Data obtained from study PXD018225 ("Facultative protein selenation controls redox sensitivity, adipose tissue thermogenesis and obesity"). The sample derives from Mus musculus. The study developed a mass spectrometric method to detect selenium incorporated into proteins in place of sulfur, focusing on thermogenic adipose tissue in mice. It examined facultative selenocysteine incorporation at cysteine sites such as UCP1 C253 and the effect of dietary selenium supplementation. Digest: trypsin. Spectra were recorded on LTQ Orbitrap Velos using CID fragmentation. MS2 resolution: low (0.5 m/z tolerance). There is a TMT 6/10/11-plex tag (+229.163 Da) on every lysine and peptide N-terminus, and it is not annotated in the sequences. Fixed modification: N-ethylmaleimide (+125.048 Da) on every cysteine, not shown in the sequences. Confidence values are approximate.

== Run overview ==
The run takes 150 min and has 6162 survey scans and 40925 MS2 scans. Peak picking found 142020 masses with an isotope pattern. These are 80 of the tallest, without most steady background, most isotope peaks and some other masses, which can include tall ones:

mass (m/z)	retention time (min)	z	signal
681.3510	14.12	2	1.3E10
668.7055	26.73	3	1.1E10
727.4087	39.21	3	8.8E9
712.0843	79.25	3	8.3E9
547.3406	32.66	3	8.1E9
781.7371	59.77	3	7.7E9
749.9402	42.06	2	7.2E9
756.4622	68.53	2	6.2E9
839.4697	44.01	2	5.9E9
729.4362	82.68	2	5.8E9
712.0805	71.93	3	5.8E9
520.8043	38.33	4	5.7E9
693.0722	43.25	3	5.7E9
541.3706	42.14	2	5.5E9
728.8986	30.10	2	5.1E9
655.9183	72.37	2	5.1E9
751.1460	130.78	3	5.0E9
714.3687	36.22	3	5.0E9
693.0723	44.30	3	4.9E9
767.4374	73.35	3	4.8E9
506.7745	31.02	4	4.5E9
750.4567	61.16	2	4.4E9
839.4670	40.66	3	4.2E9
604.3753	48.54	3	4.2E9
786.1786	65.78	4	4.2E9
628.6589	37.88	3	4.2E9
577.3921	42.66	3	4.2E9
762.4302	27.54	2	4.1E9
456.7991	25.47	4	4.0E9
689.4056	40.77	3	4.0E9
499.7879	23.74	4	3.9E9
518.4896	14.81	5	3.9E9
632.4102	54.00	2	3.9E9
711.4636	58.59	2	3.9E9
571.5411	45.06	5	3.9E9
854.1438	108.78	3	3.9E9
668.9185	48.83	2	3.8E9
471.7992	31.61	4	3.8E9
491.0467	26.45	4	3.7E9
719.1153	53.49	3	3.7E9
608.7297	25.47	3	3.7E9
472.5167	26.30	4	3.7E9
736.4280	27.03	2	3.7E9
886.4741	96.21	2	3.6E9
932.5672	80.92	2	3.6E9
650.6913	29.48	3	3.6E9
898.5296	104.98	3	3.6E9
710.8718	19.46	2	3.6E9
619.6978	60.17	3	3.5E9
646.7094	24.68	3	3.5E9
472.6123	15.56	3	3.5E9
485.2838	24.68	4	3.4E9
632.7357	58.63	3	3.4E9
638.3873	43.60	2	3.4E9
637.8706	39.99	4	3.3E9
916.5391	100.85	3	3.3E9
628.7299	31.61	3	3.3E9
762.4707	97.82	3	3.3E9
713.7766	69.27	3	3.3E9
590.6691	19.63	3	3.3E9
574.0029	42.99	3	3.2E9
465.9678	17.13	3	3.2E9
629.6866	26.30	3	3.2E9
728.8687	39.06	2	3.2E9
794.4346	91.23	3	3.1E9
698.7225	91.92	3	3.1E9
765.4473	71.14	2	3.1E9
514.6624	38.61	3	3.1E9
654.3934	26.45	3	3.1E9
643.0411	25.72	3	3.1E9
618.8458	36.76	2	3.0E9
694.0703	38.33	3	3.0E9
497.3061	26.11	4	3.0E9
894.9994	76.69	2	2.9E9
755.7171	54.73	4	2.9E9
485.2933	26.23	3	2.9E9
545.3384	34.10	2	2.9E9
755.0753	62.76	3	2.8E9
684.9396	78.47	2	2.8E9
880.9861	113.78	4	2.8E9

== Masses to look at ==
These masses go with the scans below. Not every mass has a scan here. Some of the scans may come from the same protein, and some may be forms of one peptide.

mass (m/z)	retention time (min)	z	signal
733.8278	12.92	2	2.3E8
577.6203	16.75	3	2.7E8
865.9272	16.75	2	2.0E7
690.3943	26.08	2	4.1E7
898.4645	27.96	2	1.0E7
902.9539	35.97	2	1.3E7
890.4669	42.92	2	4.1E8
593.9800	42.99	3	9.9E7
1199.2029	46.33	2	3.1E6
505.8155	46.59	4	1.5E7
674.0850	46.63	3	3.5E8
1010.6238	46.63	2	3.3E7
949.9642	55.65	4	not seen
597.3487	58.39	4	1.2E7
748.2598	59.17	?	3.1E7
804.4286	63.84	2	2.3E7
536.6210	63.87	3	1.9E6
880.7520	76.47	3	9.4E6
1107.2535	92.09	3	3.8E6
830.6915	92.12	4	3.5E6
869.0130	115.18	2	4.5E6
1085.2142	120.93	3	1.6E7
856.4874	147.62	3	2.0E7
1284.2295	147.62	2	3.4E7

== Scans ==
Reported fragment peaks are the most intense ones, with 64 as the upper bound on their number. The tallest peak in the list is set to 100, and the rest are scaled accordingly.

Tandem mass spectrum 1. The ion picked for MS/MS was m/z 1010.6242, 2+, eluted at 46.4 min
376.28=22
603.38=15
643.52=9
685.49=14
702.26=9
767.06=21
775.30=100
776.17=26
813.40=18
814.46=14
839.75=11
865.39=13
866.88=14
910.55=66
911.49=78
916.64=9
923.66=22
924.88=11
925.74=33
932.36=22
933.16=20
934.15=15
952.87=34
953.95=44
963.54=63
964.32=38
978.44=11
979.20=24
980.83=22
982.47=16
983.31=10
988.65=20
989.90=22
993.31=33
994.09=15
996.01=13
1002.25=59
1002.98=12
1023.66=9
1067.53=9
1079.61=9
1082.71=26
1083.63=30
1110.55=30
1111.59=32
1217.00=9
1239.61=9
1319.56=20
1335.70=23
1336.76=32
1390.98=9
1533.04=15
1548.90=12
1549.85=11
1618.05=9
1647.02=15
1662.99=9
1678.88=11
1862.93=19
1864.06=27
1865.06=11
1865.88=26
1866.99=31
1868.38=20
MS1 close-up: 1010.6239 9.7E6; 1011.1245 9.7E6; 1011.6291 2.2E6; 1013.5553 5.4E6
Peptide call: IEGRPGASLPPLNLK (secure)
From: Pyruvate carboxylase, mitochondrial (Pc, Q05920)
Ions assigned: y13 2+ = 775.30, y6 or b7 = 910.55, y8 or b9 = 1110.55, y11 = 1335.70, y1 = 376.28, y5 = 813.40, y3 = 603.38, b4 = 685.49, y13 = 1548.90, y13 isotope = 1549.85, y14 2+ or b6 = 839.75, y7 = 1023.66

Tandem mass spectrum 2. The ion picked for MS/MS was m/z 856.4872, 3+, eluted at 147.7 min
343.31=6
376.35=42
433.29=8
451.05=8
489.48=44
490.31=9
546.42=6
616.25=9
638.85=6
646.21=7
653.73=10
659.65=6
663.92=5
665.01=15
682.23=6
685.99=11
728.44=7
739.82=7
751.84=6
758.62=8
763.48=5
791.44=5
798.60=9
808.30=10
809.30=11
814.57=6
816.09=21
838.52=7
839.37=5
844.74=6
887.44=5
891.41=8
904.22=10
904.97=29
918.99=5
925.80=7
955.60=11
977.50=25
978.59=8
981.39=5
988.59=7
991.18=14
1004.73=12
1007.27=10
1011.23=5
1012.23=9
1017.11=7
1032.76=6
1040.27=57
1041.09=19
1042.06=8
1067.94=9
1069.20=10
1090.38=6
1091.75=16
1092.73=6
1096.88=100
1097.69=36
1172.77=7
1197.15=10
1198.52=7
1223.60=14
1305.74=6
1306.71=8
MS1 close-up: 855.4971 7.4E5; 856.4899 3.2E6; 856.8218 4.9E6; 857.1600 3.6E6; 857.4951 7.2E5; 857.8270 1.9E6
Peptide call: LPVVIGGLLDVDCSEDVIK (secure)
From: Clathrin heavy chain 1 (Cltc, Q68FD5)
Ions assigned: b18 2+ = 1096.88, b17 2+ = 1040.27, y2 = 489.48, y1 = 376.35, b13-H2O 2+ = 816.09, b9 = 1091.75, b11 2+ = 653.73, y2 isotope = 490.31, b1 = 343.31, b9 isotope = 1092.73, b11 = 1305.74, y5-H2O = 814.57, b9 2+ = 546.42

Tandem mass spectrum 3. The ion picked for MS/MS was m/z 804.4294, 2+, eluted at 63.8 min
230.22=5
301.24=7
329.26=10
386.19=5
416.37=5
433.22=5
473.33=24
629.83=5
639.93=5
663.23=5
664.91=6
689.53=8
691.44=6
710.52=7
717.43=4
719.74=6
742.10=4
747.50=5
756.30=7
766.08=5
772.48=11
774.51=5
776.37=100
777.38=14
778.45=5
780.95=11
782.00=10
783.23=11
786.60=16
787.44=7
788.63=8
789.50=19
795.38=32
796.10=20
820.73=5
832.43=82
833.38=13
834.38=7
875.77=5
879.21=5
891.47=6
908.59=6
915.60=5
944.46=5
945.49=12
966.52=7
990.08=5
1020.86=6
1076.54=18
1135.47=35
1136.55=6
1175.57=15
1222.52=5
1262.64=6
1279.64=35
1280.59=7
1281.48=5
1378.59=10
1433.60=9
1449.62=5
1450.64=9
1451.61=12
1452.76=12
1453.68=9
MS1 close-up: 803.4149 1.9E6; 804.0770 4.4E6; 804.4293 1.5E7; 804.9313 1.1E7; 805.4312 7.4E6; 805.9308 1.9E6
Peptide call: VGSPFDLMVSGNR (secure)
From: CD109 antigen (Cd109, Q8R422)
Ions assigned: y7 = 776.37, b6 = 832.43, y10 = 1135.47, y12 = 1279.64, precursor-H2O 2+ = 795.38, b3 = 473.33, b8 = 1076.54, b9 = 1175.57, y7 isotope = 777.38, b6 isotope = 833.38, b7 = 945.49, b1 = 329.26, b12 = 1433.60, a5 = 689.53, y12 isotope = 1280.59, a1 = 301.24, b10 = 1262.64, y10 isotope = 1136.55, y8 = 891.47, b2 = 386.19, y11 = 1222.52, y6 = 663.23, y4 = 433.22, b5 = 717.43

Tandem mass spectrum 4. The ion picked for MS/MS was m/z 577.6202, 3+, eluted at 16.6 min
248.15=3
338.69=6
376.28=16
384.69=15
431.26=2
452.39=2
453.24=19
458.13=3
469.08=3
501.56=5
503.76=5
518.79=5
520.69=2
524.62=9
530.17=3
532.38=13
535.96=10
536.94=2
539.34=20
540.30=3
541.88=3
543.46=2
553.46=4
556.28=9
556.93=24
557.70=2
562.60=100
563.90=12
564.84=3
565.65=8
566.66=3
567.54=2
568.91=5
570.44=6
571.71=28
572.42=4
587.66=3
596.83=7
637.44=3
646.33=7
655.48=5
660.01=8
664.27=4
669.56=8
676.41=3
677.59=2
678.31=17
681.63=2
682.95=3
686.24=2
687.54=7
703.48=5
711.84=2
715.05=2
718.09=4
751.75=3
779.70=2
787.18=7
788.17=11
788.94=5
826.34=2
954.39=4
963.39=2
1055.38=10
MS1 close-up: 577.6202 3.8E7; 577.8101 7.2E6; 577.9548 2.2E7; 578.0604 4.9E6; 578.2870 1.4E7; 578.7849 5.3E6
Peptide call: CPNCGTHYK (secure)
From: Cytochrome c oxidase subunit 5B, mitochondrial (Cox5b, P19536)
Ions assigned: precursor-H2O 3+ = 571.71, y2 = 539.34, b8 2+ = 678.31, y1 = 376.28, b6 = 1055.38, b8-H2O 2+ or b3 = 669.56, b7 2+ = 596.83, b5 = 954.39, y3 = 676.41, b1 = 458.13, y8 2+ = 637.44, y2 isotope = 540.30

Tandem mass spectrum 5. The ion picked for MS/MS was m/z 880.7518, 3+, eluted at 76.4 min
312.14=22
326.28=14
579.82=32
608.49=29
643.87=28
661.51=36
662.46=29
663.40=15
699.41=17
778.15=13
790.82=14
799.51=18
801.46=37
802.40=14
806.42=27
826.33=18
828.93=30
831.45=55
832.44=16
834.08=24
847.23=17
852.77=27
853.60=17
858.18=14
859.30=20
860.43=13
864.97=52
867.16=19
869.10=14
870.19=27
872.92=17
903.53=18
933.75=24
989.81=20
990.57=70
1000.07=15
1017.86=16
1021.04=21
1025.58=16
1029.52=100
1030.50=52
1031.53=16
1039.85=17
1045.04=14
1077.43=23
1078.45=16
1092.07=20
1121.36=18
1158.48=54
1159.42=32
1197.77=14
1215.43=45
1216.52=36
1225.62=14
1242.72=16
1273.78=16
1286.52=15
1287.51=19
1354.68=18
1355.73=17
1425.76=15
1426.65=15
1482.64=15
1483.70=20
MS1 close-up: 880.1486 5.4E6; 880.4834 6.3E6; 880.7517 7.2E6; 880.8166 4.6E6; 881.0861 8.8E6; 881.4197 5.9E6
Peptide call: ELESLCPVEAGPGTCTFDHR (probable)
From: 2',5'-phosphodiesterase 12 (Pde12, Q3TIU4)
Ions assigned: b6 = 1029.52, y9 = 1158.48, b6 isotope = 1030.50, y10 = 1215.43, b5 = 801.46, y10 isotope = 1216.52, y9 2+ = 579.82, y9 isotope = 1159.42, y10 2+ = 608.49, y11 2+ = 643.87, y14 2+ = 806.42, y2 = 312.14, b9 = 1354.68, y12-H2O 2+ = 699.41, b9 isotope = 1355.73, b11 = 1482.64, b10 = 1425.76, b10 isotope = 1426.65, y11 = 1286.52, b8 = 1225.62, b5 isotope = 802.40

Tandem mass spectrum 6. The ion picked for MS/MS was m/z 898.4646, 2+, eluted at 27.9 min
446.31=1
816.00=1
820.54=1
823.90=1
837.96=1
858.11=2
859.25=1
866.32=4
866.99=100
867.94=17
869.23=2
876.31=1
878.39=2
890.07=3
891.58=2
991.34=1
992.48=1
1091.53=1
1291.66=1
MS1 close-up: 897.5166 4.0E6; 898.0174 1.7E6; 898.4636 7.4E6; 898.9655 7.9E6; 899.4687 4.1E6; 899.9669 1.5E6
Peptide call: M[Oxidation]ETVVTSPMEGTIR (uncertain)
From: Pyruvate carboxylase, mitochondrial (Pc, Q05920), if the peptide is right
Ions assigned: none made

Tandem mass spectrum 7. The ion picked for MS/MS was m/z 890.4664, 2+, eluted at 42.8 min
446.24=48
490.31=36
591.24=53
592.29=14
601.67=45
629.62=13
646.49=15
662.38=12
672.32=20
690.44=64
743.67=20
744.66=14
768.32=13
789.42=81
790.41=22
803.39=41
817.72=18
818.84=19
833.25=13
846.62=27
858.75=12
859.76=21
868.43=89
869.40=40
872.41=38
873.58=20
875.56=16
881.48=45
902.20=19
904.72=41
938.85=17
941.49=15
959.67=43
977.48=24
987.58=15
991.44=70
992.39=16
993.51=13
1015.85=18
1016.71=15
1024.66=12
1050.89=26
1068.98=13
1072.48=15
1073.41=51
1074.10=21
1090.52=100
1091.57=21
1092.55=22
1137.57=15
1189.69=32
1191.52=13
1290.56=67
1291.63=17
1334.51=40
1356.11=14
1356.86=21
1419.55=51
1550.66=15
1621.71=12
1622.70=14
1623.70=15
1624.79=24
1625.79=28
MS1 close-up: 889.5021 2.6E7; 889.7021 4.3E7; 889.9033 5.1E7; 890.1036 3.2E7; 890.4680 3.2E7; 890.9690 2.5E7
Peptide call: METVVTSPMEGTIR (secure)
From: Pyruvate carboxylase, mitochondrial (Pc, Q05920)
Ions assigned: y10 = 1090.52, b5 = 789.42, y9 = 991.44, y12 = 1290.56, b4 = 690.44, b3 = 591.24, y13 = 1419.55, y4 = 446.24, precursor-H2O 2+ = 881.48, y7 = 803.39, b10 = 1334.51, b6-H2O = 872.41, b2 = 490.31, y11 = 1189.69, b7 = 977.48, b5 isotope = 790.41, y10 isotope = 1091.57, b6-H2O isotope = 873.58, b4-H2O = 672.32, y12 isotope = 1291.63, y9 isotope = 992.39, y10-H2O = 1072.48, b3 isotope = 592.29, a4 = 662.38

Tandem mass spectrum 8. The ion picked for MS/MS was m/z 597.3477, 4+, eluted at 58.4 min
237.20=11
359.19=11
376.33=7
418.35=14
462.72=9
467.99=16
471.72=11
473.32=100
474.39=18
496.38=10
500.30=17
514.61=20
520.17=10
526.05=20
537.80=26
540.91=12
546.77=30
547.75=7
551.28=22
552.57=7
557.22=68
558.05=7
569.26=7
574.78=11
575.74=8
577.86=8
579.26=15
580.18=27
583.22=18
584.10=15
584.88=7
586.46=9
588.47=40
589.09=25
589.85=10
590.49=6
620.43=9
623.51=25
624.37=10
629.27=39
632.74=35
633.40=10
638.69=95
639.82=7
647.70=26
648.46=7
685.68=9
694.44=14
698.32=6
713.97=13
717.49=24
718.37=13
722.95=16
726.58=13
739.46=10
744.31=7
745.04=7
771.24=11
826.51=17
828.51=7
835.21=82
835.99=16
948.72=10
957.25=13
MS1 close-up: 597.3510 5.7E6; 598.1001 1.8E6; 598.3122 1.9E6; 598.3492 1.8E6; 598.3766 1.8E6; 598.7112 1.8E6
Peptide call: LHIIEVGTPPTGN[Ammonia-loss]QPFPK (uncertain) or LHIIEVGTPPTGNQ[Ammonia-loss]PFPK (outside chance)
The peaks do not settle the modification site.
From: Clathrin heavy chain 1 (Cltc, Q68FD5), if the peptide is right
Ions assigned for the leading candidate: y2 = 473.32, b14 2+ or b5 = 835.21, b8 2+ = 546.77, y4 = 717.49, y2 isotope = 474.39, y7 2+ = 500.30, b12 2+ = 722.95, b6 2+ = 467.99, b5 2+ = 418.35, b11 2+ = 694.44, y4 isotope = 718.37, y4 2+ or y1-NH3 = 359.19, y2 2+ = 237.20, b16-H2O 2+ = 948.72, b7 2+ = 496.38, y3 = 620.43, y1 = 376.33, y5-NH3 = 828.51, y9-H2O 2+ = 590.49, y11 2+ = 698.32

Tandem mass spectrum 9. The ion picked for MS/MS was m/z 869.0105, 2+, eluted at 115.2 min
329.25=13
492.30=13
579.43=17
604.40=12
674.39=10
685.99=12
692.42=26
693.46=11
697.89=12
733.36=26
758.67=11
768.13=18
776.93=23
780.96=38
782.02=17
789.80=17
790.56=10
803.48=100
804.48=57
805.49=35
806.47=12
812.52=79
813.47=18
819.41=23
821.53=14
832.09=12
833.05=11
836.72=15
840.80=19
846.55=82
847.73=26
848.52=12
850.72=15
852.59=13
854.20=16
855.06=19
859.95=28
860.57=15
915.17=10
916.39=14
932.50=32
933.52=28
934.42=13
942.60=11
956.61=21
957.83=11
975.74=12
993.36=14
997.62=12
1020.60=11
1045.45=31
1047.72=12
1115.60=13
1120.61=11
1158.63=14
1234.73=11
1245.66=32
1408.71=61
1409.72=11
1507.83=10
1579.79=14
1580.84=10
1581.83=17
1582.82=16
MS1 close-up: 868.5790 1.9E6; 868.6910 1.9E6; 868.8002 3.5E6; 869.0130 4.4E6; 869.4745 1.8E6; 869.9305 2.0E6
Peptide call: VYSLIQSLTSQIR (secure)
From: Inositol hexakisphosphate and diphosphoinositol-pentakisphosphate kinase 2 (Ppip5k2, Q6ZQB6)
Ions assigned: y12 = 1408.71, y7 = 804.48, y8 = 932.50, y11 = 1245.66, y9 = 1045.45, precursor-H2O 2+ = 859.95, b4 = 692.42, b3 = 579.43, y10 = 1158.63, b8-H2O = 1115.60, b2 = 492.30, b1 = 329.25, y5 = 604.40, b7 = 1020.60, y12 isotope = 1409.72, b9 = 1234.73, b4 isotope = 693.46, b4-H2O = 674.39

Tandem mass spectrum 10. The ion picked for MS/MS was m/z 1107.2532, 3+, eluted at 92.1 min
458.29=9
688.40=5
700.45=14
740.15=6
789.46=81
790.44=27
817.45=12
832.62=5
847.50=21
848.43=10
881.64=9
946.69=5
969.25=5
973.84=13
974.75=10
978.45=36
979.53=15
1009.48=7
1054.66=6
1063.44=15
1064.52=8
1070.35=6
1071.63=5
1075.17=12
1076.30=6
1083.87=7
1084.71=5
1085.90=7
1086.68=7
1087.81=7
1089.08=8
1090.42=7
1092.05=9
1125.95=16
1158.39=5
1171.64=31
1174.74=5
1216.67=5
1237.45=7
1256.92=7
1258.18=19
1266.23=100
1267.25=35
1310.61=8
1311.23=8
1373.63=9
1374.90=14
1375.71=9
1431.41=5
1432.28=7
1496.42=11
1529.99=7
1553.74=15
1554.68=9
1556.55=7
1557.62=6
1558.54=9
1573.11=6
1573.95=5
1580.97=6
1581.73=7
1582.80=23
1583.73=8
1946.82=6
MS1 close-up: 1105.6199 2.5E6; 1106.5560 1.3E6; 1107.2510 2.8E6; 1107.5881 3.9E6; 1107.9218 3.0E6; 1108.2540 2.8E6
Peptide call: VEIEFMPVQAPSEEEKNDPVLFASR (secure)
From: Lysophosphatidylcholine acyltransferase 2 (Lpcat2, Q8BYI6)
Ions assigned: b18 2+ = 1266.23, y7 = 789.46, b6 = 978.45, y19 2+ = 1171.64, y7 isotope = 790.44, b5 = 847.50, b6 isotope = 979.53, b4 = 700.45, y15 2+ = 973.84, y12 2+ = 817.45, y24 2+ = 1496.42, b5 isotope = 848.43, b10 = 1373.63, b2 = 458.29, y21 2+ = 1310.61, y16 2+ = 1009.48, y20 2+ = 1237.45, b23 2+ = 1529.99, y15 = 1946.82, y10 2+ = 688.40, b8 = 1174.74

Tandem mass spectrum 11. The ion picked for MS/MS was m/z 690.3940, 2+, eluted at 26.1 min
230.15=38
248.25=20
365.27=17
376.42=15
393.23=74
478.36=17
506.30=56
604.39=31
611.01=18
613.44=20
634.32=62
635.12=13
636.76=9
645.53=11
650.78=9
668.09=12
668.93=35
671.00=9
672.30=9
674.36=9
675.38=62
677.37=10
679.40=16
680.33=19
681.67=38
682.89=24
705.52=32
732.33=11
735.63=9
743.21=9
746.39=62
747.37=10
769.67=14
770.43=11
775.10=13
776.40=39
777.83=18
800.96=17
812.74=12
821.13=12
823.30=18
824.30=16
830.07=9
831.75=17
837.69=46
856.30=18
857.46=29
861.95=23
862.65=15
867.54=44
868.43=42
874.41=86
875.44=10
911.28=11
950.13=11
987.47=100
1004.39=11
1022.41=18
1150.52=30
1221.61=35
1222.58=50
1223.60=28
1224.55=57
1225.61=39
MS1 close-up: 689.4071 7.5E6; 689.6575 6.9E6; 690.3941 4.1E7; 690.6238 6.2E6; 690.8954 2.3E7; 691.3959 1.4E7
Peptide call: YIQAACK (secure)
From: Clathrin heavy chain 1 (Cltc, Q68FD5)
Ions assigned: y6 = 987.47, y5 = 874.41, b1 = 393.23, b3 = 634.32, y3 = 675.38, y4 = 746.39, b2 = 506.30, b5 = 776.40, precursor-H2O 2+ = 681.67, b4 = 705.52, y2 = 604.39, y5-NH3 = 857.46, a2 = 478.36, a1 = 365.27, b6 = 1004.39, a4 = 677.37, y4 isotope = 747.37, y5 isotope = 875.44

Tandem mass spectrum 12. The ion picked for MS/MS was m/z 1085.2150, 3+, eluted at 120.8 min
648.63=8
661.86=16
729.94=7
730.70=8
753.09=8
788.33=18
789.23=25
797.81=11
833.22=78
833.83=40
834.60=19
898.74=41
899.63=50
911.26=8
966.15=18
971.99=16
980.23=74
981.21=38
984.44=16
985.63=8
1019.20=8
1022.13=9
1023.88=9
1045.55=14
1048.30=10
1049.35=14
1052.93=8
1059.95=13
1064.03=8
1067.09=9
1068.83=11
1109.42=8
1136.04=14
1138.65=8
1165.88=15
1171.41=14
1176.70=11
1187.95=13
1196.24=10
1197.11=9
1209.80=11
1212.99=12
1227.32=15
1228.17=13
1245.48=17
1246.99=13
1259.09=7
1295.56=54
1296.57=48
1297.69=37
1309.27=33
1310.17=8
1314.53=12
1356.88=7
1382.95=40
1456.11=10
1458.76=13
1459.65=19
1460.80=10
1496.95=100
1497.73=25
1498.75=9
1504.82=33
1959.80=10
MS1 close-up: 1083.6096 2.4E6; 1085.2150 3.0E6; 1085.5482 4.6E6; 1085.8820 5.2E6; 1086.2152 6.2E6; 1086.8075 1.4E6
Peptide call: HGEEVTPEDVLSAAMYPDVFAQFKD (uncertain)
From: Pyruvate carboxylase, mitochondrial (Pc, Q05920), if the peptide is right
Ions assigned: b14 2+ = 833.22, b16 2+ = 980.23, y9 = 1295.56, y9 isotope = 1296.57, b15 2+ = 898.74, b13-H2O 2+ = 788.33, y6 = 984.44, b10 2+ = 661.86, b19 2+ = 1136.04, y10 = 1458.76, b13 2+ = 797.81, y9 2+ = 648.63, y6 isotope = 985.63, b12-H2O 2+ = 753.09, y10 2+ = 729.94

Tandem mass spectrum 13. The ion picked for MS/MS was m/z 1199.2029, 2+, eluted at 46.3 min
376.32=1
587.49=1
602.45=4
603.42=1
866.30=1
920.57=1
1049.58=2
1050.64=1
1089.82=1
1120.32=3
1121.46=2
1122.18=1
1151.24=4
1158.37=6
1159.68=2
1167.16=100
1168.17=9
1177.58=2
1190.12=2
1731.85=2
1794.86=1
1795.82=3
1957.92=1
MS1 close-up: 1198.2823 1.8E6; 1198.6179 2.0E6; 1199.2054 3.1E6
Peptide call: KAYVEANQM[Oxidation]LGDLIK with an M+1 precursor (probable)
From: Pyruvate carboxylase, mitochondrial (Pc, Q05920)
Ions assigned: y3 = 602.45, b5 = 1049.58, y3 isotope = 603.42, b1 = 587.49, b4 = 920.57, y1 = 376.32, b5 isotope = 1050.64, b12 = 1794.86

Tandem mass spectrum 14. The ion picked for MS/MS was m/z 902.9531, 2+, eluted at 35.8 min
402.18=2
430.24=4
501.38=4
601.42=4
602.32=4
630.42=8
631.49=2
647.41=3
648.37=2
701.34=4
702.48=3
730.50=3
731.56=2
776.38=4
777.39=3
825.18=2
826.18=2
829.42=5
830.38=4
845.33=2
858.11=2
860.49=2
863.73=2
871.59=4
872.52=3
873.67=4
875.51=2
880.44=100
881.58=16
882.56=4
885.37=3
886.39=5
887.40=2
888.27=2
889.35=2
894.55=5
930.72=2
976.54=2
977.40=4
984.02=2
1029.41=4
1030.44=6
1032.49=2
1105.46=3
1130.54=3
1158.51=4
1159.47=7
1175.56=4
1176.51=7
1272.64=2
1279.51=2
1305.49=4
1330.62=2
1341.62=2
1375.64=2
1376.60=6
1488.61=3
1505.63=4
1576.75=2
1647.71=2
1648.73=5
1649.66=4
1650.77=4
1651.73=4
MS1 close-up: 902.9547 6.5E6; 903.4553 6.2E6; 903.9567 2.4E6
Peptide call: not identified

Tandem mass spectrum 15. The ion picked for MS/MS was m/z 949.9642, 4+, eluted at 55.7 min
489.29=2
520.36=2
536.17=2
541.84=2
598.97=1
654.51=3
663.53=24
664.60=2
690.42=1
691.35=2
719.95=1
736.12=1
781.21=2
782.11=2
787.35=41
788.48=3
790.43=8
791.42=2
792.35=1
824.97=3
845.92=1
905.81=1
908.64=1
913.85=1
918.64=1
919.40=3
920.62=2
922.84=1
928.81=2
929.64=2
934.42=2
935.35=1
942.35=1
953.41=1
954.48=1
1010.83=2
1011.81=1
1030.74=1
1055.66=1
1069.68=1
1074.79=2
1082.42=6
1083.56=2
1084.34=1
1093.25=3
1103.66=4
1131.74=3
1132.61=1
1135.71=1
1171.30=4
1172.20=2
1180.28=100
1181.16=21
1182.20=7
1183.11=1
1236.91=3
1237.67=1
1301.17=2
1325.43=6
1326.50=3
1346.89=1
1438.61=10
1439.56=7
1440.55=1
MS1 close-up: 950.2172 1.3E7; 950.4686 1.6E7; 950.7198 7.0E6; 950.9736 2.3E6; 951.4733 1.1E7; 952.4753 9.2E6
Peptide call: SGN[Deamidated]SDVYENEIPGGQYTNLHFQAHSMGLGSK (probable)
From: Pyruvate carboxylase, mitochondrial (Pc, Q05920)
Ions assigned: y20 2+ = 1180.28, y20 3+ = 787.35, b10 2+ = 663.53, b11 = 1438.61, b6 = 790.43, b11 isotope = 1439.56, b10 = 1325.43, b8 = 1082.42, y21 2+ = 1236.91, b10 isotope = 1326.50, y21 3+ = 824.97, y19 2+ = 1131.74, b6 isotope = 791.42, b3 = 489.29, y16 2+ = 1010.83, y15 2+ = 928.81, b8 isotope = 1083.56

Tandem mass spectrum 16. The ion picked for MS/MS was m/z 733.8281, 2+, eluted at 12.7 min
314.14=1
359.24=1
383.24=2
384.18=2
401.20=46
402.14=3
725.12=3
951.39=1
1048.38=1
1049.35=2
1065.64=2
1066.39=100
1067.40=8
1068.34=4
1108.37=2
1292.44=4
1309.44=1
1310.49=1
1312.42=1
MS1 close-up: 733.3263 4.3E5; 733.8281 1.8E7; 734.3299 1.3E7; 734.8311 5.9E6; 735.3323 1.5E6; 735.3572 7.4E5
Peptide call: ESNCYDPER (secure)
From: Clathrin heavy chain 1 (Cltc, Q68FD5)
Ions assigned: b6 = 1066.39, y3 = 401.20, b6 isotope = 1067.40, b8 = 1292.44, y3 isotope = 402.14, y3-NH3 = 384.18, b6-NH3 = 1049.35, b5 = 951.39, b6-H2O = 1048.38, b1 = 359.24

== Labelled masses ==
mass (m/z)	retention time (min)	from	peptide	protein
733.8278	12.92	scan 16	ESNCYDPER	Cltc
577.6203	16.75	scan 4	CPNCGTHYK	Cox5b
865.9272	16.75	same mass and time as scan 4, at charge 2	CPNCGTHYK	Cox5b
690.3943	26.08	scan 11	YIQAACK	Cltc
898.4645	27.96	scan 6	M[Oxidation]ETVVTSPMEGTIR (uncertain)	Pc, if the peptide is right
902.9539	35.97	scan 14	unlabelled	-
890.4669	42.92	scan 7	METVVTSPMEGTIR	Pc
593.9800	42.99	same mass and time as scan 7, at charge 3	METVVTSPMEGTIR	Pc
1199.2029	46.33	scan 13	KAYVEANQM[Oxidation]LGDLIK with an M+1 precursor	Pc
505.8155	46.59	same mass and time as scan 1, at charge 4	IEGRPGASLPPLNLK	Pc
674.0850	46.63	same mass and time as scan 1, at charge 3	IEGRPGASLPPLNLK	Pc
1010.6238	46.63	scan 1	IEGRPGASLPPLNLK	Pc
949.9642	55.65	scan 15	SGN[Deamidated]SDVYENEIPGGQYTNLHFQAHSMGLGSK	Pc
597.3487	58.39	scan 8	LHIIEVGTPPTGN[Ammonia-loss]QPFPK (uncertain)	Cltc, if the peptide is right
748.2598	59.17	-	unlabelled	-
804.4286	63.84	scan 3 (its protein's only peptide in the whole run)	VGSPFDLMVSGNR	Cd109 (rests on one peptide)
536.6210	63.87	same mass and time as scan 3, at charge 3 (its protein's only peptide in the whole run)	VGSPFDLMVSGNR	Cd109 (rests on one peptide)
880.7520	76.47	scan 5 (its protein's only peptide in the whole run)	ELESLCPVEAGPGTCTFDHR	Pde12 (rests on one peptide)
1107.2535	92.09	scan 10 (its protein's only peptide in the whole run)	VEIEFMPVQAPSEEEKNDPVLFASR	Lpcat2 (rests on one peptide)
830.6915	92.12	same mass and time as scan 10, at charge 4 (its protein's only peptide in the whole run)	VEIEFMPVQAPSEEEKNDPVLFASR	Lpcat2 (rests on one peptide)
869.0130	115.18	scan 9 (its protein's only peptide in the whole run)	VYSLIQSLTSQIR	Ppip5k2 (rests on one peptide)
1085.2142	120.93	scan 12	HGEEVTPEDVLSAAMYPDVFAQFKD (uncertain)	Pc, if the peptide is right
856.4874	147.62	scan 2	LPVVIGGLLDVDCSEDVIK	Cltc
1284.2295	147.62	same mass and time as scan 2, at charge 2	LPVVIGGLLDVDCSEDVIK	Cltc

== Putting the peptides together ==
- Scans 1, 7, 13 and 15: 4 peptides of Pyruvate carboxylase, mitochondrial (Pc, Q05920). These scans cover residues 856-886, 892-906, 974-988 and 1145-1158 of its 1178 residues. Scans 6 and 12 may belong here too.
- Scans 2, 11 and 16: 3 peptides of Clathrin heavy chain 1 (Cltc, Q68FD5). These scans cover residues 731-737, 750-758 and 812-830 of its 1675 residues. Scan 8 may belong here too.